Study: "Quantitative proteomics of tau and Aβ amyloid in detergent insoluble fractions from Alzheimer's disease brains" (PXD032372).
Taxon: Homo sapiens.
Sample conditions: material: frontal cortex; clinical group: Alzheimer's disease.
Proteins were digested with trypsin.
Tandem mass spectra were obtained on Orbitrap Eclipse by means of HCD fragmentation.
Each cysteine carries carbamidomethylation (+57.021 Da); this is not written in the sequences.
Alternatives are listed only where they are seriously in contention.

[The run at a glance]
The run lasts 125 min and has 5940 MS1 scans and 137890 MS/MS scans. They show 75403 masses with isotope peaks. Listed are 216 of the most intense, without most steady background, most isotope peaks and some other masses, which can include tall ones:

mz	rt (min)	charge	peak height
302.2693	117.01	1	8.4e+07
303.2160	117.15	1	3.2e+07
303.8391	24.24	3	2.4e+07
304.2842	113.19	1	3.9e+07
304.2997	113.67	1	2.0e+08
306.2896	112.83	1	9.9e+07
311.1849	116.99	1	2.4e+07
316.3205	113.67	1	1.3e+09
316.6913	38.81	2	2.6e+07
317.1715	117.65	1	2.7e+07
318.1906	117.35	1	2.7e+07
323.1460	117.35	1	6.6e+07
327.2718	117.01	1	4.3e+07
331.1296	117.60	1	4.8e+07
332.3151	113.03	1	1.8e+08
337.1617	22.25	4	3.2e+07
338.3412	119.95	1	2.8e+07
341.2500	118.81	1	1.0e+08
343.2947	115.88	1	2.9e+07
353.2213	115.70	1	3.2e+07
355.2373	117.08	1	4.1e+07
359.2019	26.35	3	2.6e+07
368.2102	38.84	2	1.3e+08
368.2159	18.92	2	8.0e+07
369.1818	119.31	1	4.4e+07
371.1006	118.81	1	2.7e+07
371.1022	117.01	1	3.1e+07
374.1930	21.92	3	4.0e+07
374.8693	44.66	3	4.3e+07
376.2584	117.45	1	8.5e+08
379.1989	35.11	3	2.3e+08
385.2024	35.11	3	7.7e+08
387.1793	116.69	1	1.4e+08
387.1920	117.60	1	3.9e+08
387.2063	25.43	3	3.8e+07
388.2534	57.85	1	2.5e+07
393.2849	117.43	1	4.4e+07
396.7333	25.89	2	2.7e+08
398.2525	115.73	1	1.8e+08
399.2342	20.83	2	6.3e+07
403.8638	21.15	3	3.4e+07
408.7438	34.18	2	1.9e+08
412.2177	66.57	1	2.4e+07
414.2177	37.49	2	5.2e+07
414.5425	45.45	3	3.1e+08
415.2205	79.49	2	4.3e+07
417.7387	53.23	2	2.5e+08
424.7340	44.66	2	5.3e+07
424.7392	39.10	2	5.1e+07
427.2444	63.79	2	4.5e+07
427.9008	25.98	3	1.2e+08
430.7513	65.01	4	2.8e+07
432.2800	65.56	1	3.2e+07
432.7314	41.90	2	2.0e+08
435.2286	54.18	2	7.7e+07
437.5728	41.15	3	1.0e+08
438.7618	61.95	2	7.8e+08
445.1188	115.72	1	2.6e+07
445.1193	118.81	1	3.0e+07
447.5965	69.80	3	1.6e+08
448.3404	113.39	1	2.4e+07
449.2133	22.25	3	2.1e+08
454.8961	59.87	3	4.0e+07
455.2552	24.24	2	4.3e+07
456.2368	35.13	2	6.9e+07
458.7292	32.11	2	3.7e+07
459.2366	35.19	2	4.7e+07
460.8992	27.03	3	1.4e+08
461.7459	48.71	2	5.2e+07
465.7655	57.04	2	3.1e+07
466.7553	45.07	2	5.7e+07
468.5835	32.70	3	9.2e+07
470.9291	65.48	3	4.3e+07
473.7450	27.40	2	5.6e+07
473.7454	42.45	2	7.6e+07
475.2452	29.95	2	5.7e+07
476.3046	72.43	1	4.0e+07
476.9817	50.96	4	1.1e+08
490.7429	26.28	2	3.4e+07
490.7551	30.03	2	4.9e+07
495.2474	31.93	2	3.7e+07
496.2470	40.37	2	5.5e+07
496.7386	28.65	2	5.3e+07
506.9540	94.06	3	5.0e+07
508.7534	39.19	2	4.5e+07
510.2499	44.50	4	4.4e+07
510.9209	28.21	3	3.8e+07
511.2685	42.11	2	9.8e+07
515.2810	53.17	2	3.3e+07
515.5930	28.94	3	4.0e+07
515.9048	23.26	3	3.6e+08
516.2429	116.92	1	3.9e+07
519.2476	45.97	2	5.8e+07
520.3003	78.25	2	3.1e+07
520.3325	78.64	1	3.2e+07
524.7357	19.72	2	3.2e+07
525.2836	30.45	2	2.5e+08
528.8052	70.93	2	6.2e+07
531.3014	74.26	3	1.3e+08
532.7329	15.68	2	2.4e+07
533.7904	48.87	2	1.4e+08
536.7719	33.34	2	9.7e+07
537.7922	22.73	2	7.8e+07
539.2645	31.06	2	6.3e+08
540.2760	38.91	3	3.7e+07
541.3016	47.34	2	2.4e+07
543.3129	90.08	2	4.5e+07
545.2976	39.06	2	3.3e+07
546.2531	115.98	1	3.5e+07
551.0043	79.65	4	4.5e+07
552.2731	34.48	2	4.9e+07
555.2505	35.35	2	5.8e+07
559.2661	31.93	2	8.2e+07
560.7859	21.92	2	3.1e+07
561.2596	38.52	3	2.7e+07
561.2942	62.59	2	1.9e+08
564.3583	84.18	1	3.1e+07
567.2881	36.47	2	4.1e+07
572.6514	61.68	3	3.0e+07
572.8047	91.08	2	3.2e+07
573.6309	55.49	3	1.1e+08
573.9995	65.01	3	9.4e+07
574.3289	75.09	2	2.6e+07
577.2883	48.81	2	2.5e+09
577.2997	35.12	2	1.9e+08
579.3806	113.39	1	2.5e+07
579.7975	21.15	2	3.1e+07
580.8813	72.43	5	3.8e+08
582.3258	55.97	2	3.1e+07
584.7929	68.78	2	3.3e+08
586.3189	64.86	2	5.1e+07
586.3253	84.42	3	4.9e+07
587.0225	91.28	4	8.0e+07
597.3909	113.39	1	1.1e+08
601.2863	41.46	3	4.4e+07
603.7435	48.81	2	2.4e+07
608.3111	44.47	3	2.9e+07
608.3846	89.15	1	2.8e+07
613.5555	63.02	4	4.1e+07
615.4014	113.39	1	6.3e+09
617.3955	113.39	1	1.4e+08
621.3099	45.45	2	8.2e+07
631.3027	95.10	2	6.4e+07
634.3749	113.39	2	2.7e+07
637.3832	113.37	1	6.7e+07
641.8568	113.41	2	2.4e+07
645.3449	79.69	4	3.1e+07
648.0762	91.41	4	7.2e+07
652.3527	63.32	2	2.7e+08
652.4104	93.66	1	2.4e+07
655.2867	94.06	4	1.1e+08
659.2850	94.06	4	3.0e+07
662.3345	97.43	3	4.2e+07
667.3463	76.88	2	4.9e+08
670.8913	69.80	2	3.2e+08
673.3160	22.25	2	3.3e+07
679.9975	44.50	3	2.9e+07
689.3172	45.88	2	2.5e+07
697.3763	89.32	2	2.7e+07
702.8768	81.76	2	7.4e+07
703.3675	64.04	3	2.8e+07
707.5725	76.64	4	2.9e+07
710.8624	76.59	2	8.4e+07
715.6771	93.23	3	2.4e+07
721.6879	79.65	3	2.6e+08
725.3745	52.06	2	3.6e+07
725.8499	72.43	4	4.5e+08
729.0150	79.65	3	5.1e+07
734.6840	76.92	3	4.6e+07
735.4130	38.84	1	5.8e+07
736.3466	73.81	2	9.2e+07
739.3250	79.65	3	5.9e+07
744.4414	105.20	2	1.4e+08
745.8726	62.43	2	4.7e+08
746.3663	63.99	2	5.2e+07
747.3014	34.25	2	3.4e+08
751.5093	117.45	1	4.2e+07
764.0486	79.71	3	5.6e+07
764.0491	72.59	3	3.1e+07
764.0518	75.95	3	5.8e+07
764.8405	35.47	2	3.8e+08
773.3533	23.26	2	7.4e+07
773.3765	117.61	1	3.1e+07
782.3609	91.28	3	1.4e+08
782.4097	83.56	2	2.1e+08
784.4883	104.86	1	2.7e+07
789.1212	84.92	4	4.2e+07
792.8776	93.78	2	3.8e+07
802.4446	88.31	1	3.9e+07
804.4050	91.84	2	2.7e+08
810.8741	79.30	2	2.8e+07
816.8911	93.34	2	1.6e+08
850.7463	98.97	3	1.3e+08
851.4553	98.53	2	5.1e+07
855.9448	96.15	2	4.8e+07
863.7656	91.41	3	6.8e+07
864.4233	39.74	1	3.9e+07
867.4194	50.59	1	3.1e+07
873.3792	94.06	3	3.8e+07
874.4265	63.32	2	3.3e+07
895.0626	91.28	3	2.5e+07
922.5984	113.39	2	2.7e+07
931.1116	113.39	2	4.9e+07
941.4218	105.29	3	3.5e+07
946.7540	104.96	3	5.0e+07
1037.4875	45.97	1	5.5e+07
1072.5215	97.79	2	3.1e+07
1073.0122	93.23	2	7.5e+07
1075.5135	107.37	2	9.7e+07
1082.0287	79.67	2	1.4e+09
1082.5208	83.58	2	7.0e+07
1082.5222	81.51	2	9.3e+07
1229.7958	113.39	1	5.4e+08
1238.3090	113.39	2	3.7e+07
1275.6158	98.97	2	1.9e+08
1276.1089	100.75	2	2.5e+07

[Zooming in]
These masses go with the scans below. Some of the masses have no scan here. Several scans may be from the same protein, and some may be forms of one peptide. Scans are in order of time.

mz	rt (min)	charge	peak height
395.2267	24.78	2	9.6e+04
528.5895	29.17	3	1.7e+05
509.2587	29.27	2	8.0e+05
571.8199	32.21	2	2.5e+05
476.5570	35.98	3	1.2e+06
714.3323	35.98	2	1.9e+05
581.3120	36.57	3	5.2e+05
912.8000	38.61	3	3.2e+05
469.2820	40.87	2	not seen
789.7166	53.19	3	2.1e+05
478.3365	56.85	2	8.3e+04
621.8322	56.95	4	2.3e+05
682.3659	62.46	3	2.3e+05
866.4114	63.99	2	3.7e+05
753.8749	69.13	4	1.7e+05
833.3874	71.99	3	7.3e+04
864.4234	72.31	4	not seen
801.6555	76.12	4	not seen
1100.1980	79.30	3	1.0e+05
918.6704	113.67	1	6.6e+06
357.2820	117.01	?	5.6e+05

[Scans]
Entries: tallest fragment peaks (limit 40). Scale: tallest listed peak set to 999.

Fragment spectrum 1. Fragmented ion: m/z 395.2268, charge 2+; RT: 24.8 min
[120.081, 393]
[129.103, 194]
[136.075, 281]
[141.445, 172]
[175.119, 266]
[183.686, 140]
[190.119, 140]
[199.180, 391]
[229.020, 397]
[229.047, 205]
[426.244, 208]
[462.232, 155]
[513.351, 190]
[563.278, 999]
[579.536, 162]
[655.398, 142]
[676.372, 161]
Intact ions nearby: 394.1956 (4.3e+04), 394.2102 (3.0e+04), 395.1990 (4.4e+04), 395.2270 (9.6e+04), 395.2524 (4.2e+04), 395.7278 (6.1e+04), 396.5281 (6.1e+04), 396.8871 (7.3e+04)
Peak labels:
m/z 175.119: y_1
m/z 199.180: a_2
m/z 462.232: y_4
m/z 563.278: y_5
m/z 676.372: y_6
Candidate: ILTTEGR
Confidence in the match: 90%

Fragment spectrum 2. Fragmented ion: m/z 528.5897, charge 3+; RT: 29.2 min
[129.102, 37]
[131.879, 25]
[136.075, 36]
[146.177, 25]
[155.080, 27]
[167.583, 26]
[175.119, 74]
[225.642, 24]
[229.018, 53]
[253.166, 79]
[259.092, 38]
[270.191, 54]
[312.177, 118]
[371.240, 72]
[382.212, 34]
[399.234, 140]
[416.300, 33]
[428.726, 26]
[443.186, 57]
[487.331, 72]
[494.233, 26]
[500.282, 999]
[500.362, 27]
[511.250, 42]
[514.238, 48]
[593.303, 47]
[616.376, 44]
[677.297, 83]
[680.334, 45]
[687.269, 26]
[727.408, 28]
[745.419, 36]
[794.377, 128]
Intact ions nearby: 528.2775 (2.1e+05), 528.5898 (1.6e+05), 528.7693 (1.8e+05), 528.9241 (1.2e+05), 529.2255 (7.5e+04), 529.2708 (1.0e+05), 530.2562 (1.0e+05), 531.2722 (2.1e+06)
Peak labels:
m/z 136.075: immonium Y
m/z 175.119: y_1
m/z 312.177: y_2
m/z 494.233: b_4
m/z 514.238: y_4
m/z 593.303: b_5
m/z 677.297: y_5
m/z 680.334: b_6
m/z 794.377: b_7
Candidate: RYSSVSNIYSDHR
Confidence in the match: 99%

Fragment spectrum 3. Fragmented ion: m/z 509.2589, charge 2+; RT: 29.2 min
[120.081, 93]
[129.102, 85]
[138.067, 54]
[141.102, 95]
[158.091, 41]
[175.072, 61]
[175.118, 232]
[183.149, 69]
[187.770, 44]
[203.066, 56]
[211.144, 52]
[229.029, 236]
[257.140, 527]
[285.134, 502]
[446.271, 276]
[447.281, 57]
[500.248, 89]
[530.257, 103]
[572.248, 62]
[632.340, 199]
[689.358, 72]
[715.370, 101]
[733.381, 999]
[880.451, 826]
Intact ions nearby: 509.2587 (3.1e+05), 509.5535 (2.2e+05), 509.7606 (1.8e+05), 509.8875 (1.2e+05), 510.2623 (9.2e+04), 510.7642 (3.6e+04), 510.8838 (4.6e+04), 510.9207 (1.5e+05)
Peak labels:
m/z 120.081: immonium F
m/z 158.091: y_1-NH3
m/z 175.072: internal DS-CO
m/z 175.118: y_1
m/z 203.066: internal DS
m/z 257.140: a_2
m/z 285.134: b_2
m/z 446.271: y_4
m/z 500.248: precursor-H2O^2
m/z 572.248: b_5
m/z 632.340: y_6
m/z 715.370: y_7-H2O
m/z 733.381: y_7
m/z 880.451: y_8
Candidate: HFTADSALR
Confidence in the match: 99%

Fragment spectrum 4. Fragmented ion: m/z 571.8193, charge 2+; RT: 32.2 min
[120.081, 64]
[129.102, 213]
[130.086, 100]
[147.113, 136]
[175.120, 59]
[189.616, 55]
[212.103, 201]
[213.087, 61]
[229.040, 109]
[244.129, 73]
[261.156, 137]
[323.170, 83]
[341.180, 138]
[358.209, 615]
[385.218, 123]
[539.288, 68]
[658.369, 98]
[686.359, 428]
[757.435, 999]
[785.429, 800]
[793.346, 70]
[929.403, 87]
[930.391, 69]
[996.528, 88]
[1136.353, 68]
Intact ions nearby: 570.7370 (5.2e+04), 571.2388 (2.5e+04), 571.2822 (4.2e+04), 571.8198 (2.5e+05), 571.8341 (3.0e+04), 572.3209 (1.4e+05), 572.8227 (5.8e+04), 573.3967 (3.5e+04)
Peak labels:
m/z 120.081: immonium F
m/z 129.102: y_1-H2O
m/z 130.086: y_1-NH3
m/z 147.113: y_1
m/z 212.103: internal PN
m/z 244.129: y_2-NH3
m/z 261.156: y_2
m/z 341.180: y_3-NH3
m/z 358.209: y_3
m/z 385.218: b_3
m/z 539.288: b_5
m/z 658.369: a_6
m/z 686.359: b_6
m/z 757.435: a_7
m/z 785.429: b_7
m/z 996.528: b_9
Candidate: RVEPGFVPNK
Confidence in the match: 99%

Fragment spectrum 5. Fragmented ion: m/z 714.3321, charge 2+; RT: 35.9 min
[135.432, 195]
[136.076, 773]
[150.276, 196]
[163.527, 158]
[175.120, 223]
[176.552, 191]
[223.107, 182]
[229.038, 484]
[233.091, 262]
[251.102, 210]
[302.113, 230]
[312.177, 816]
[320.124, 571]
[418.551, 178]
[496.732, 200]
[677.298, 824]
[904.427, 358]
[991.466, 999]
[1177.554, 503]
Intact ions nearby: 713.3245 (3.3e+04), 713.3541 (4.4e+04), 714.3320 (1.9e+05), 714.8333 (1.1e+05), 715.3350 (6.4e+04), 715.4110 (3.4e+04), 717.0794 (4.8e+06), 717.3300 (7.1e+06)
Against scan 2, the neutral mass is about 156.10 Da lighter. Recurring here: scan 2's y_1, y_2 and y_5.
Peak labels:
m/z 136.076: immonium Y
m/z 175.120: y_1
m/z 223.107: a_2
m/z 233.091: b_2-H2O
m/z 251.102: b_2
m/z 312.177: y_2
m/z 320.124: b_3-H2O
m/z 677.298: y_5
m/z 904.427: y_7
m/z 991.466: y_8
m/z 1177.554: y_10
Candidate: YSSVSNIYSDHR
Confidence in the match: 99%

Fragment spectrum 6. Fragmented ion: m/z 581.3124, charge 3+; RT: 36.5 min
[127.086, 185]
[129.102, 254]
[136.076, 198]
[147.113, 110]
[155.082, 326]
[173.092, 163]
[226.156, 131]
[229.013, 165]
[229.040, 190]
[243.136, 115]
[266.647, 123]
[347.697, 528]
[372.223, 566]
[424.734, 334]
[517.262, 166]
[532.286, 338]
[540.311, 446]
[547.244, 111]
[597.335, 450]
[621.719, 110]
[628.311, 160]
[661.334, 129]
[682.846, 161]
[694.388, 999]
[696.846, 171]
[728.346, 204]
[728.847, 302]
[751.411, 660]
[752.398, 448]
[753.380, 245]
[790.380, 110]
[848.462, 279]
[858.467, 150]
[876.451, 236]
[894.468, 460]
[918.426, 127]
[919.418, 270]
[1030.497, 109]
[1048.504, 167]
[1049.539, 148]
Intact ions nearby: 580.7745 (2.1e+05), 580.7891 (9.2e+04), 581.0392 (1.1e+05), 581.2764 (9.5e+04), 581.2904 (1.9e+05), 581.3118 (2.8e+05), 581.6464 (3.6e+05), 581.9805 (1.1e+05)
Peak labels:
m/z 127.086: internal GP-CO
m/z 129.102: y_1-H2O
m/z 147.113: y_1
m/z 155.082: internal GP
m/z 173.092: a_2
m/z 226.156: internal PK
m/z 347.697: y_8^2
m/z 372.223: y_4
m/z 424.734: y_10^2
m/z 540.311: y_6
m/z 597.335: y_7
m/z 694.388: y_8
m/z 751.411: y_9
m/z 848.462: y_10
m/z 876.451: b_10-H2O
m/z 894.468: b_10
m/z 1049.539: y_13
Candidate: EAGPKPLGSGPGPGPAPGAK
Confidence in the match: 90%

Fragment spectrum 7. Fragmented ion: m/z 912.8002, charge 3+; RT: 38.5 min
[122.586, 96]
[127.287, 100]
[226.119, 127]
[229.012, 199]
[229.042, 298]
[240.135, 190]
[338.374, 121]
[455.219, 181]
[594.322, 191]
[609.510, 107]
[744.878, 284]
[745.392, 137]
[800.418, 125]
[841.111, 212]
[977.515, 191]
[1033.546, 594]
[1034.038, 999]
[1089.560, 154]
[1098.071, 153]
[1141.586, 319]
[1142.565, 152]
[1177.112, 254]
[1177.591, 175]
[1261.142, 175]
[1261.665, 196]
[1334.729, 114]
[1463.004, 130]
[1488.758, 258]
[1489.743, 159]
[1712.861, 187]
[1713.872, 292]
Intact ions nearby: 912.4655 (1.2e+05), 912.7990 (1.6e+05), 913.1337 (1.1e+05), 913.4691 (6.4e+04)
Peak labels: no assignments
Candidate: not identified

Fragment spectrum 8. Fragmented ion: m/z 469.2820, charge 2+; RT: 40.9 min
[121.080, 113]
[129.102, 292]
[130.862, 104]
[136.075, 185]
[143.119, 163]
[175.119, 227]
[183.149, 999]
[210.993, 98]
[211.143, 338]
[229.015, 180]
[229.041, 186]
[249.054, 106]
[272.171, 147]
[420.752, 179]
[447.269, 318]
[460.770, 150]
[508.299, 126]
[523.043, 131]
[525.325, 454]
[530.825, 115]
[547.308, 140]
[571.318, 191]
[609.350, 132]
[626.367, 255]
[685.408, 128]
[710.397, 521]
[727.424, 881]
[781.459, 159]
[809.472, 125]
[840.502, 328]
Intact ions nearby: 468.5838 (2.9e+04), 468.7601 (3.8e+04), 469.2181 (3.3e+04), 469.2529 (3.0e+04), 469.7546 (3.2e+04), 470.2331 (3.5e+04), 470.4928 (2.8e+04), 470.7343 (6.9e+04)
Peak labels:
m/z 175.119: y_1
m/z 183.149: a_2
m/z 211.143: b_2
m/z 272.171: y_2
m/z 420.752: y_7^2
m/z 460.770: precursor-NH3^2
m/z 508.299: y_4-NH3
m/z 525.325: y_4
m/z 609.350: y_5-NH3
m/z 626.367: y_5
m/z 710.397: y_6-NH3
m/z 727.424: y_6
m/z 840.502: y_7
Candidate: PITTPRPR
Confidence in the match: 99%

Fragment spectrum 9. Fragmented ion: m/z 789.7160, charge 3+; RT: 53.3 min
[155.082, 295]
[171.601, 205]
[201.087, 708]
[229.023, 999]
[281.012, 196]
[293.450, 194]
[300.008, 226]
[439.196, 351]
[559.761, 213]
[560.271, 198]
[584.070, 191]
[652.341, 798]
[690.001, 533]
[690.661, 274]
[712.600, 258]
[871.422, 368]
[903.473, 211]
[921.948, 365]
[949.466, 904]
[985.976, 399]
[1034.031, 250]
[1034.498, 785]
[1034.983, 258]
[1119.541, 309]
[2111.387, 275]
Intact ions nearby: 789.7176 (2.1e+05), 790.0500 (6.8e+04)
Peak labels:
m/z 155.082: internal PG
m/z 201.087: b_2
m/z 652.341: y_6
m/z 690.001: y_21^3
m/z 871.422: y_17^2
m/z 921.948: y_18^2
m/z 949.466: y_9
m/z 985.976: y_20^2
m/z 1034.498: y_21^2
Candidate: AEVPGATGGDSPHLQ[Deamidated]PAEPPGEPR
Confidence in the match: 75%
Other candidates: none of these (25%)

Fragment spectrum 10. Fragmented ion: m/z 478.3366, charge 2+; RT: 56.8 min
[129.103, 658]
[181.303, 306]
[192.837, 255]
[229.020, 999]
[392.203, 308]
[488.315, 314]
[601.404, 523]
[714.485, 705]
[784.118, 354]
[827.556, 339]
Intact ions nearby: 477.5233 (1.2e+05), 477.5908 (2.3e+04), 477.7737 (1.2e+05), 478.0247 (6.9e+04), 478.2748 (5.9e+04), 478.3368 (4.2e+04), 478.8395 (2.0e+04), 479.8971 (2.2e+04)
Peak labels:
m/z 488.315: y_4
m/z 601.404: y_5
m/z 714.485: y_6
m/z 827.556: y_7
Candidate: KLLIIISR
Confidence in the match: 99%

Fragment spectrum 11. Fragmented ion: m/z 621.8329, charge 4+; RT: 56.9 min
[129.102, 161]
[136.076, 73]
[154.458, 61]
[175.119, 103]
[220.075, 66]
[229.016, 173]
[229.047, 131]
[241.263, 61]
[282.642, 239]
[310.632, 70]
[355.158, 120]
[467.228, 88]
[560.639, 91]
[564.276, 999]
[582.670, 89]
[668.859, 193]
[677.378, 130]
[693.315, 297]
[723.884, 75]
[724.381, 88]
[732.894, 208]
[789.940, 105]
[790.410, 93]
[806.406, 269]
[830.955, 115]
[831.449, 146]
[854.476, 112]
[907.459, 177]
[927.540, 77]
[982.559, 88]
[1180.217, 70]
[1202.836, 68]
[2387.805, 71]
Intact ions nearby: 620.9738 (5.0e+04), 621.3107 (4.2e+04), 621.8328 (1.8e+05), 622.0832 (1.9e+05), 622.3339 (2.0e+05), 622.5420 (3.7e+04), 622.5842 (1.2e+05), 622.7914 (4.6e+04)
Peak labels:
m/z 136.076: immonium Y
m/z 175.119: y_1
m/z 282.642: y_4^2
m/z 467.228: y_3
m/z 564.276: y_4
m/z 668.859: b_11^2
m/z 693.315: y_5
m/z 723.884: b_12-H2O^2
m/z 724.381: b_12-NH3^2
m/z 732.894: b_12^2
m/z 806.406: y_6
m/z 830.955: b_14-H2O^2
m/z 831.449: b_14-NH3^2
m/z 854.476: b_7
m/z 907.459: y_7
m/z 982.559: b_8
Candidate: KLQQENLKPQEQLTLEPYER
Confidence in the match: 99%

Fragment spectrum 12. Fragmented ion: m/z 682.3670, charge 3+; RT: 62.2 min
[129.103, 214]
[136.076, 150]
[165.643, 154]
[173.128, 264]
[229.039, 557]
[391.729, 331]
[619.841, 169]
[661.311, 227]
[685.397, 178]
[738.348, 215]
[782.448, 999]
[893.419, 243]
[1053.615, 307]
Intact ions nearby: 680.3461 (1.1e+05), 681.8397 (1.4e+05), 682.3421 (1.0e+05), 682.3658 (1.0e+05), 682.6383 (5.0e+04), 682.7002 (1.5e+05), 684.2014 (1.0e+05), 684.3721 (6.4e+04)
Peak labels:
m/z 391.729: y_7^2
m/z 661.311: b_7-NH3
m/z 685.397: y_6
m/z 782.448: y_7
m/z 893.419: b_9
m/z 1053.615: y_10
Candidate: QHQGGLGSQVSALPPNSLVR
Confidence in the match: 60%
Other candidates: none of these (40%)

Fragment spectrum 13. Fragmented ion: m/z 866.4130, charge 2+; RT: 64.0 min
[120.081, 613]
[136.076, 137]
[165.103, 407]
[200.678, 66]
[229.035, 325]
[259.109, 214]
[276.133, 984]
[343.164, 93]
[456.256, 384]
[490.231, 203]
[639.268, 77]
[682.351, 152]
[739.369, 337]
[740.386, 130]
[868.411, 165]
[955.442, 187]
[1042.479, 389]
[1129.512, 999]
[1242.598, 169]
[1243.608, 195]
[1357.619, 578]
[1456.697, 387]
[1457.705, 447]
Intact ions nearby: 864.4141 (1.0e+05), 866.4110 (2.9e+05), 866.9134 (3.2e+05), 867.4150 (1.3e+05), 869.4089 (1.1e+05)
Peak labels:
m/z 120.081: immonium F
m/z 259.109: b_2-NH3
m/z 276.133: b_2
m/z 343.164: internal QVD
m/z 456.256: y_4
m/z 490.231: b_4
m/z 682.351: y_6
m/z 739.369: y_7
m/z 868.411: y_8
m/z 955.442: y_9
m/z 1042.479: y_10
m/z 1129.512: y_11
m/z 1242.598: y_12
m/z 1243.608: y_12 M+1
m/z 1357.619: y_13
m/z 1456.697: y_14
m/z 1457.705: y_14 M+1
Candidate: FQVDISSSEGPEPSPR
Confidence in the match: 99%

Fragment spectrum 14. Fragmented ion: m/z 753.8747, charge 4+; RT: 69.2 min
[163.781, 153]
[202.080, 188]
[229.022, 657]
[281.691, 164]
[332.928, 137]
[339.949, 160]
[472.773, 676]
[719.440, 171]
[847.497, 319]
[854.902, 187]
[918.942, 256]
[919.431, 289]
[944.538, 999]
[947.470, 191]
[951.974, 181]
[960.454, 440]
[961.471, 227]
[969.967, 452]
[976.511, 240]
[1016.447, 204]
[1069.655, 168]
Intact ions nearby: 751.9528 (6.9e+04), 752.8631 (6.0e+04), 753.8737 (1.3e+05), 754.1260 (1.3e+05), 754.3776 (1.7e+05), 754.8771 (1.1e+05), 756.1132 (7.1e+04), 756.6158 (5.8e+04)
Peak labels:
m/z 472.773: y_10^2
m/z 719.440: y_7
m/z 847.497: y_9
m/z 854.902: b_17^2
m/z 918.942: b_18^2
m/z 944.538: y_10
m/z 960.454: b_19-H2O^2
m/z 1016.447: b_10
Candidate: YSSHAEAQAAINALHGSQTMPGASSSLVVK
Confidence in the match: 60%
Other candidates: none of these (40%)

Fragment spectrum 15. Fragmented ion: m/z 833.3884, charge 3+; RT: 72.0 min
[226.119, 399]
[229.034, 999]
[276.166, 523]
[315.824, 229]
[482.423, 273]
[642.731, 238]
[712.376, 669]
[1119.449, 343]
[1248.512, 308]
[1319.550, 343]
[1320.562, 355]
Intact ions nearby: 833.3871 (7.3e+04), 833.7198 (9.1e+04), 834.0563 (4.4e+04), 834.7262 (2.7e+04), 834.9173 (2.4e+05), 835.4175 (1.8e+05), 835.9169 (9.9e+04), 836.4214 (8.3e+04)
Peak labels:
m/z 226.119: internal PQ
m/z 276.166: y_2
m/z 712.376: b_6
m/z 1119.449: y_9
m/z 1248.512: y_10
m/z 1319.550: y_11
m/z 1320.562: y_11 M+1
Candidate: HKAEFVPQLEAEDDTSYFDTR
Confidence in the match: 90%

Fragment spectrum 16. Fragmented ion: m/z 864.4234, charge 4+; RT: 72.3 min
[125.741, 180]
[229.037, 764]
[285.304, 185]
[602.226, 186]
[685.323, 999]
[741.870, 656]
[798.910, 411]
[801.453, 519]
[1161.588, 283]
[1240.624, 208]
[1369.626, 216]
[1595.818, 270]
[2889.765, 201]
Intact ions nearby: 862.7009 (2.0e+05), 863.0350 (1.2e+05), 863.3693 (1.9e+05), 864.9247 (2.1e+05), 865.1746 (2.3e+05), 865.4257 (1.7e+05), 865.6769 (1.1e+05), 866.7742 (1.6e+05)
Peak labels:
m/z 685.323: b_12^2
m/z 741.870: b_13^2
m/z 801.453: y_8
m/z 1161.588: y_12
m/z 1240.624: b_11
m/z 1369.626: b_12
m/z 1595.818: b_14
Candidate: RLPHNATTGYEELLPEGGSAEATDGSGTLQGGLR
Confidence in the match: 60%
Other candidates: none of these (40%)

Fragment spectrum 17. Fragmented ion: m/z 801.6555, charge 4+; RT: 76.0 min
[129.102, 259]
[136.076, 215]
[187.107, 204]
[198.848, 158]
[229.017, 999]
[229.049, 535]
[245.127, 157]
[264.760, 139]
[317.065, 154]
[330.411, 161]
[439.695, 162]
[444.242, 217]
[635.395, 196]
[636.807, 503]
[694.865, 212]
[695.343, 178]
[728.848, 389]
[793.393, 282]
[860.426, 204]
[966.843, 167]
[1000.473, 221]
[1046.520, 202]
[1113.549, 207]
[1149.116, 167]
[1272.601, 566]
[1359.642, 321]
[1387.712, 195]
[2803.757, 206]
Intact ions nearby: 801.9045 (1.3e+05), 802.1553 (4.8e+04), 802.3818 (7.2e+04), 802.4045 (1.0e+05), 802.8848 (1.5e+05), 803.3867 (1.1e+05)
Peak labels: no assignments
Candidate: unassigned

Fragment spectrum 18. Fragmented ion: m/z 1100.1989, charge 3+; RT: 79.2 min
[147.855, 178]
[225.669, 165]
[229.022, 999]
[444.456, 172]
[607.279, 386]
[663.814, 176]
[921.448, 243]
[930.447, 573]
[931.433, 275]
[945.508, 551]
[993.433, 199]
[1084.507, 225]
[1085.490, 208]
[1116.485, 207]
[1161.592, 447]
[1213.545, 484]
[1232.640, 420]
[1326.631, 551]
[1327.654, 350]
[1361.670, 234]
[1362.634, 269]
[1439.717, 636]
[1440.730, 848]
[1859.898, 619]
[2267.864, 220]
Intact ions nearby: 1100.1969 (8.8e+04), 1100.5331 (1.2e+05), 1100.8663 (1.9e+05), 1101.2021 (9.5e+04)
Peak labels:
m/z 607.279: b_11^2
m/z 663.814: b_12^2
m/z 921.448: y_20-H2O^2
m/z 930.447: y_20^2
m/z 945.508: y_10
m/z 1084.507: b_10
m/z 1161.592: y_12
m/z 1213.545: b_11
m/z 1232.640: y_13
m/z 1326.631: b_12
m/z 1361.670: y_14
m/z 1439.717: b_13
m/z 1440.730: b_13 M+1
m/z 1859.898: y_20
Candidate: LPHNATTGYEELLPEGGSAEATDGSGTLQGGLR
Confidence in the match: 90%

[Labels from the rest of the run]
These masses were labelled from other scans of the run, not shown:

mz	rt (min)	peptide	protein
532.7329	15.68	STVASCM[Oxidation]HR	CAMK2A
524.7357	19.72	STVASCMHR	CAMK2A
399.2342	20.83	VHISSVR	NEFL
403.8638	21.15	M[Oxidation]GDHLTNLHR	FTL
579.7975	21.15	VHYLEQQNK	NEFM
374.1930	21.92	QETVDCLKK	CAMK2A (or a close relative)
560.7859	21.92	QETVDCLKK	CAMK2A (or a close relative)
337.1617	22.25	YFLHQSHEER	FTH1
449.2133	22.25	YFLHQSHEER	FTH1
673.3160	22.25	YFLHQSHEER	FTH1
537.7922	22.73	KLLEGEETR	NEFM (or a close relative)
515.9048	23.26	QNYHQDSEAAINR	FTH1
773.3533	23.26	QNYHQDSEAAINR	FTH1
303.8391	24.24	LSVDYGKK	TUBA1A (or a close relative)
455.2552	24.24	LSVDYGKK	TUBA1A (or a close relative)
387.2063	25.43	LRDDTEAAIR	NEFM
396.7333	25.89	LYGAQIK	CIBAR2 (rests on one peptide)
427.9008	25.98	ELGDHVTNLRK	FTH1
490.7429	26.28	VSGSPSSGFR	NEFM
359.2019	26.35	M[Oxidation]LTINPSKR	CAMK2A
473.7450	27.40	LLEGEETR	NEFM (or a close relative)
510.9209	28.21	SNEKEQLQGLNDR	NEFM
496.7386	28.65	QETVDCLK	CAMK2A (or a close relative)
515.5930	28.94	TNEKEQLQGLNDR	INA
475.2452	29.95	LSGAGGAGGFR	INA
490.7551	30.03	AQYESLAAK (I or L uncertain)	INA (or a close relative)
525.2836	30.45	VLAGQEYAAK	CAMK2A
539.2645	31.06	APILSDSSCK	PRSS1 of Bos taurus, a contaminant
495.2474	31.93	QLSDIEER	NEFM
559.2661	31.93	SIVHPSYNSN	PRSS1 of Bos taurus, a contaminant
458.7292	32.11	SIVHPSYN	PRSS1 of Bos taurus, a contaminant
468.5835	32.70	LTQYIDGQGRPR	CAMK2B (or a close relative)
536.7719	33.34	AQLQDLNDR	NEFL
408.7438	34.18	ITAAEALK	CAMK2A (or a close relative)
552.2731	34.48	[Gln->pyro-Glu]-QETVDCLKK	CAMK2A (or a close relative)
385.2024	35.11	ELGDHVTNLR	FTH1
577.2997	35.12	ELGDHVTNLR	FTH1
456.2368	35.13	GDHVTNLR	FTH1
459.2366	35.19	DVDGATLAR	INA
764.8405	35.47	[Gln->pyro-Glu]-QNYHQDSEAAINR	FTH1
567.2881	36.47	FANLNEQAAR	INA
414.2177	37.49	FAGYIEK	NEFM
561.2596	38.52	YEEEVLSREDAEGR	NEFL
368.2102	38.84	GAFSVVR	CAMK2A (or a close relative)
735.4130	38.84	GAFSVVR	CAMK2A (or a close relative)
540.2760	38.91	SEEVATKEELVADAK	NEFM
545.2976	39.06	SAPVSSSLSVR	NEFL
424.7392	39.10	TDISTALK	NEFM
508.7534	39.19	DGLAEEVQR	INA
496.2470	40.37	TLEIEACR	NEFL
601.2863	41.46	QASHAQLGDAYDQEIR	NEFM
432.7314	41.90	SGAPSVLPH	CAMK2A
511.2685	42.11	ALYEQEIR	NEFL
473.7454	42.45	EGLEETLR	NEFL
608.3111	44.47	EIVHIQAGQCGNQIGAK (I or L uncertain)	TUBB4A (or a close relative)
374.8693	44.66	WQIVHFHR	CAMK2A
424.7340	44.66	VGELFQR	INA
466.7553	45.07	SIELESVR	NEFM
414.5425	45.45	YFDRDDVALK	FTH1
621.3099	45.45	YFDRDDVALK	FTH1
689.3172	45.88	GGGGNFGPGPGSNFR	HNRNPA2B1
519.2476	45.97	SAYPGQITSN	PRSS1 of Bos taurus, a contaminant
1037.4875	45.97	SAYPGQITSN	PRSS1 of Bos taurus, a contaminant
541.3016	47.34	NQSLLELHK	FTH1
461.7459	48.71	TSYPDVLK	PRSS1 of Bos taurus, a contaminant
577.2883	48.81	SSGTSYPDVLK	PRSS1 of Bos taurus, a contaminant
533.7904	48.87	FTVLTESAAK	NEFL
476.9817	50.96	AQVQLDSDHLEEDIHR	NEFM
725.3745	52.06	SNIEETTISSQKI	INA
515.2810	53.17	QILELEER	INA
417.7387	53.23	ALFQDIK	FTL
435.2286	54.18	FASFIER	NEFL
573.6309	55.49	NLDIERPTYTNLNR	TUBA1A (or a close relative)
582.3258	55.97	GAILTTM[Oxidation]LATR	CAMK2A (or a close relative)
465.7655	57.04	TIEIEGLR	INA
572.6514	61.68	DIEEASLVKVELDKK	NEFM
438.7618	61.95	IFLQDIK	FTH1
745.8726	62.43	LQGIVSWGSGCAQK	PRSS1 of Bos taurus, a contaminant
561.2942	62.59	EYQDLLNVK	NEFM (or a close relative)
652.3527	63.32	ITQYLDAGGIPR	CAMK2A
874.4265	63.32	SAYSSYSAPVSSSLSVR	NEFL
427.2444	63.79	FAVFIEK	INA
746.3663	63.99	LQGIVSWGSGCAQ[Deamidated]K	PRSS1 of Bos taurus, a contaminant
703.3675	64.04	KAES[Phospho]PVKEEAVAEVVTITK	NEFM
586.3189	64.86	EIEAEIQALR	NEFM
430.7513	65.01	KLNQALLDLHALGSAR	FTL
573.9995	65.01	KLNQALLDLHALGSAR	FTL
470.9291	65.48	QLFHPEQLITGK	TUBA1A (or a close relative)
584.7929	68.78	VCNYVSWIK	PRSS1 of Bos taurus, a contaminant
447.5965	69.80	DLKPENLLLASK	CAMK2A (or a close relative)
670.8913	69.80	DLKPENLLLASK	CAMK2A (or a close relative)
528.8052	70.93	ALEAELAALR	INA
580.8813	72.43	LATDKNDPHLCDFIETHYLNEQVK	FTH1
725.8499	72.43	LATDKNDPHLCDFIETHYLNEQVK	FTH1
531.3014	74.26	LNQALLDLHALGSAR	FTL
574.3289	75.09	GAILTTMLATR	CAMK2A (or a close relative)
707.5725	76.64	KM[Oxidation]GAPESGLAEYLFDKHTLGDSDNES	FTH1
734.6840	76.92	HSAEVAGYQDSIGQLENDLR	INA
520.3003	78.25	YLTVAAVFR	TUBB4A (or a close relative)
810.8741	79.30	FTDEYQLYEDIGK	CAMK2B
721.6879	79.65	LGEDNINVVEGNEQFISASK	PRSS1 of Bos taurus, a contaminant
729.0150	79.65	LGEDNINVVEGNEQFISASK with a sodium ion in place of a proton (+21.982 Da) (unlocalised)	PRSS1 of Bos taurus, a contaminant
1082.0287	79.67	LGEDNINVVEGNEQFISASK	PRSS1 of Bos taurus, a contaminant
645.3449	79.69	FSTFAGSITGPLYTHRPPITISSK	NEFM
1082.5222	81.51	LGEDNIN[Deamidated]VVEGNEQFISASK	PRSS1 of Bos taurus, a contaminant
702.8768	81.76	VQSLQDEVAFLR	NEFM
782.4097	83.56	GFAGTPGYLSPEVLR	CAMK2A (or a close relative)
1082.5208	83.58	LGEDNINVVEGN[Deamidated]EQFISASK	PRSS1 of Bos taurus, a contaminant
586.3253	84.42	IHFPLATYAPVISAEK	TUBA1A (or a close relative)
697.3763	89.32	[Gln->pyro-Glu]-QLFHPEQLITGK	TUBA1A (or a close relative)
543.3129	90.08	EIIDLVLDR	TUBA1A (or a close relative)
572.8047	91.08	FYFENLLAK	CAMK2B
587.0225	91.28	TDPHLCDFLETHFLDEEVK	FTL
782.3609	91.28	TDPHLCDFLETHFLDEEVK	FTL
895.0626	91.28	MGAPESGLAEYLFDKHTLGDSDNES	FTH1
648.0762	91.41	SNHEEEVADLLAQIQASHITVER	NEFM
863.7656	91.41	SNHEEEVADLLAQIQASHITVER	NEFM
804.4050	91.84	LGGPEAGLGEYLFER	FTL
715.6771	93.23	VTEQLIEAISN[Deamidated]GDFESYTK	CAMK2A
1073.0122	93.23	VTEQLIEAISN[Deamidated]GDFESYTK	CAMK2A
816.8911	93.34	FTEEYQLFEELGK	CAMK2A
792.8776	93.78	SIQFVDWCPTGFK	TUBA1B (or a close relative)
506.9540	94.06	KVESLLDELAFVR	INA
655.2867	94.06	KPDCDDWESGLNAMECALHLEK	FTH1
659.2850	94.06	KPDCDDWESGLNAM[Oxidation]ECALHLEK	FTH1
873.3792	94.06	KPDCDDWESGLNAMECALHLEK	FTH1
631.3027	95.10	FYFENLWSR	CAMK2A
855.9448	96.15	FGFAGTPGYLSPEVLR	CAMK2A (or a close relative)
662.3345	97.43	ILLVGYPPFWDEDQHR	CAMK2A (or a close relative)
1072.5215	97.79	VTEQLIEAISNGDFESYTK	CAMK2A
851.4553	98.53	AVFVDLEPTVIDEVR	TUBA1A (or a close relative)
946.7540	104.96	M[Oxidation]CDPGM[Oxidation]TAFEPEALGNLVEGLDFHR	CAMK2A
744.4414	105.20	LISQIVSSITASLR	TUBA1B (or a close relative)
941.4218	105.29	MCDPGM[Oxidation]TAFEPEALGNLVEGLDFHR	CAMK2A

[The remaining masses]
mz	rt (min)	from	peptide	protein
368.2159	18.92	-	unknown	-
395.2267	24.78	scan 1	ILTTEGR	DHX9
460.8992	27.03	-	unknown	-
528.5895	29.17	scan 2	RYSSVSNIYSDHR	BSN
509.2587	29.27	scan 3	HFTADSALR	BSN
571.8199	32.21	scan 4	RVEPGFVPNK	STK32C
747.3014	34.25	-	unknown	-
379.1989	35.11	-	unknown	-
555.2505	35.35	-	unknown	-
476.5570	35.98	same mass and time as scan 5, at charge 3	YSSVSNIYSDHR	BSN
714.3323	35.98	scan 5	YSSVSNIYSDHR	BSN
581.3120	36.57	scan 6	EAGPKPLGSGPGPGPAPGAK	BSN
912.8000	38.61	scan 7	unknown	-
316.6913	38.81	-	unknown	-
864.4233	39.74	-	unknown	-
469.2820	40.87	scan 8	PITTPRPR	HAPLN2
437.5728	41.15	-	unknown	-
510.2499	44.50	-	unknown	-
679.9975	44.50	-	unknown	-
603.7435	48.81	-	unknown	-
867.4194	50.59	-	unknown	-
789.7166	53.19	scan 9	AEVPGATGGDSPHLQ[Deamidated]PAEPPGEPR (uncertain)	MYEF2, if the peptide is right
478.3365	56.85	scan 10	KLLIIISR	MAST3 (or a close relative)
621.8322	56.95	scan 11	KLQQENLKPQEQLTLEPYER	FBLL1
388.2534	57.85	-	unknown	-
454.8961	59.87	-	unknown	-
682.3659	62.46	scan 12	QHQGGLGSQVSALPPNSLVR (uncertain)	BSN, if the peptide is right
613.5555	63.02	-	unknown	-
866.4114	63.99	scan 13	FQVDISSSEGPEPSPR	BRSK1
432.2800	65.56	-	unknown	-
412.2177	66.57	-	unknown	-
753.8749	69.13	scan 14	YSSHAEAQAAINALHGSQTMPGASSSLVVK (uncertain)	CELF4, if the peptide is right
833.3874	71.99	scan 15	HKAEFVPQLEAEDDTSYFDTR	MAST3
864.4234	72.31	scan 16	RLPHNATTGYEELLPEGGSAEATDGSGTLQGGLR (uncertain)	BSN, if the peptide is right
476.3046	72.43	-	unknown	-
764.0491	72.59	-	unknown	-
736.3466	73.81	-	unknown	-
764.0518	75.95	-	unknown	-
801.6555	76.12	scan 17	unknown	-
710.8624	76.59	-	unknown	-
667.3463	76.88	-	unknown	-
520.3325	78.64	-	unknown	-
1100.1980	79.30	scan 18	LPHNATTGYEELLPEGGSAEATDGSGTLQGGLR	BSN
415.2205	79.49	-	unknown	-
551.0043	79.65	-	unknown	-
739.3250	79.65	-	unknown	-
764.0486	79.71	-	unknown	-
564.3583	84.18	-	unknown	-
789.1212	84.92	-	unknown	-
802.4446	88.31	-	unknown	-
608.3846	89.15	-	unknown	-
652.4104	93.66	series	probably a PEG-type polymer or detergent, in a series 44.026 Da apart in neutral mass	-
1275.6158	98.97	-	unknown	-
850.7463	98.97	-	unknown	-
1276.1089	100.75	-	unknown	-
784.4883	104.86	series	probably a PEG-type polymer or detergent, in a series 44.026 Da apart in neutral mass	-
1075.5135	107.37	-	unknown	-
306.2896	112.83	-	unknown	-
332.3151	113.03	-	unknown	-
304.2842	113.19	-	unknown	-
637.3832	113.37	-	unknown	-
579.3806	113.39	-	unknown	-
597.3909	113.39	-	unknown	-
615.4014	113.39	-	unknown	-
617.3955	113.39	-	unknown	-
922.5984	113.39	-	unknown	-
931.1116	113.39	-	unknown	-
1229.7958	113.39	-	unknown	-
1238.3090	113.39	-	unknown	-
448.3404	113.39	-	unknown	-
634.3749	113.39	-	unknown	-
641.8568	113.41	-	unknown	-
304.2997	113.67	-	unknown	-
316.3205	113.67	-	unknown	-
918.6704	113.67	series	probably a PEG-type polymer or detergent, in a series 44.026 Da apart in neutral mass	-
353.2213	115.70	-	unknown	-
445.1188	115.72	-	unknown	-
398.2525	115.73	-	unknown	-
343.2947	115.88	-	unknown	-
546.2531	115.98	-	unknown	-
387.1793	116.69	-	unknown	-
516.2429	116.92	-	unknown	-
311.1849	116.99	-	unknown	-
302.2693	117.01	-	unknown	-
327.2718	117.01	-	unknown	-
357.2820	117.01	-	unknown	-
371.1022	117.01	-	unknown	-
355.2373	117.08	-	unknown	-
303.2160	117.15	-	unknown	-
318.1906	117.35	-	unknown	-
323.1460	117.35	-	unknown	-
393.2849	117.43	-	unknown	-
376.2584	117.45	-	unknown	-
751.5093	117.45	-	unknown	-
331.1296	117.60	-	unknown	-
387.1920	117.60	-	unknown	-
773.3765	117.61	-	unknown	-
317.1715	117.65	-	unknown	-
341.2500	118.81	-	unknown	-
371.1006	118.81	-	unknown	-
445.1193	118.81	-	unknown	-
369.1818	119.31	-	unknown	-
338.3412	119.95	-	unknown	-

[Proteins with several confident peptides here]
- Scans 2, 3, 5, 6 and 18: 5 peptides of Protein bassoon (BSN, Q9UPA5). These scans cover residues 394-413, 897-929, 2060-2072 and 2827-2835 of its 3926 residues. Scans 12 and 16 may belong here too.
- Scans 10 and 15: 2 peptides of Microtubule-associated serine/threonine-protein kinase 3 (MAST3, O60307). These scans cover residues 271-278 and 651-671 of its 1309 residues. 1 of the peptides could also come from a close relative.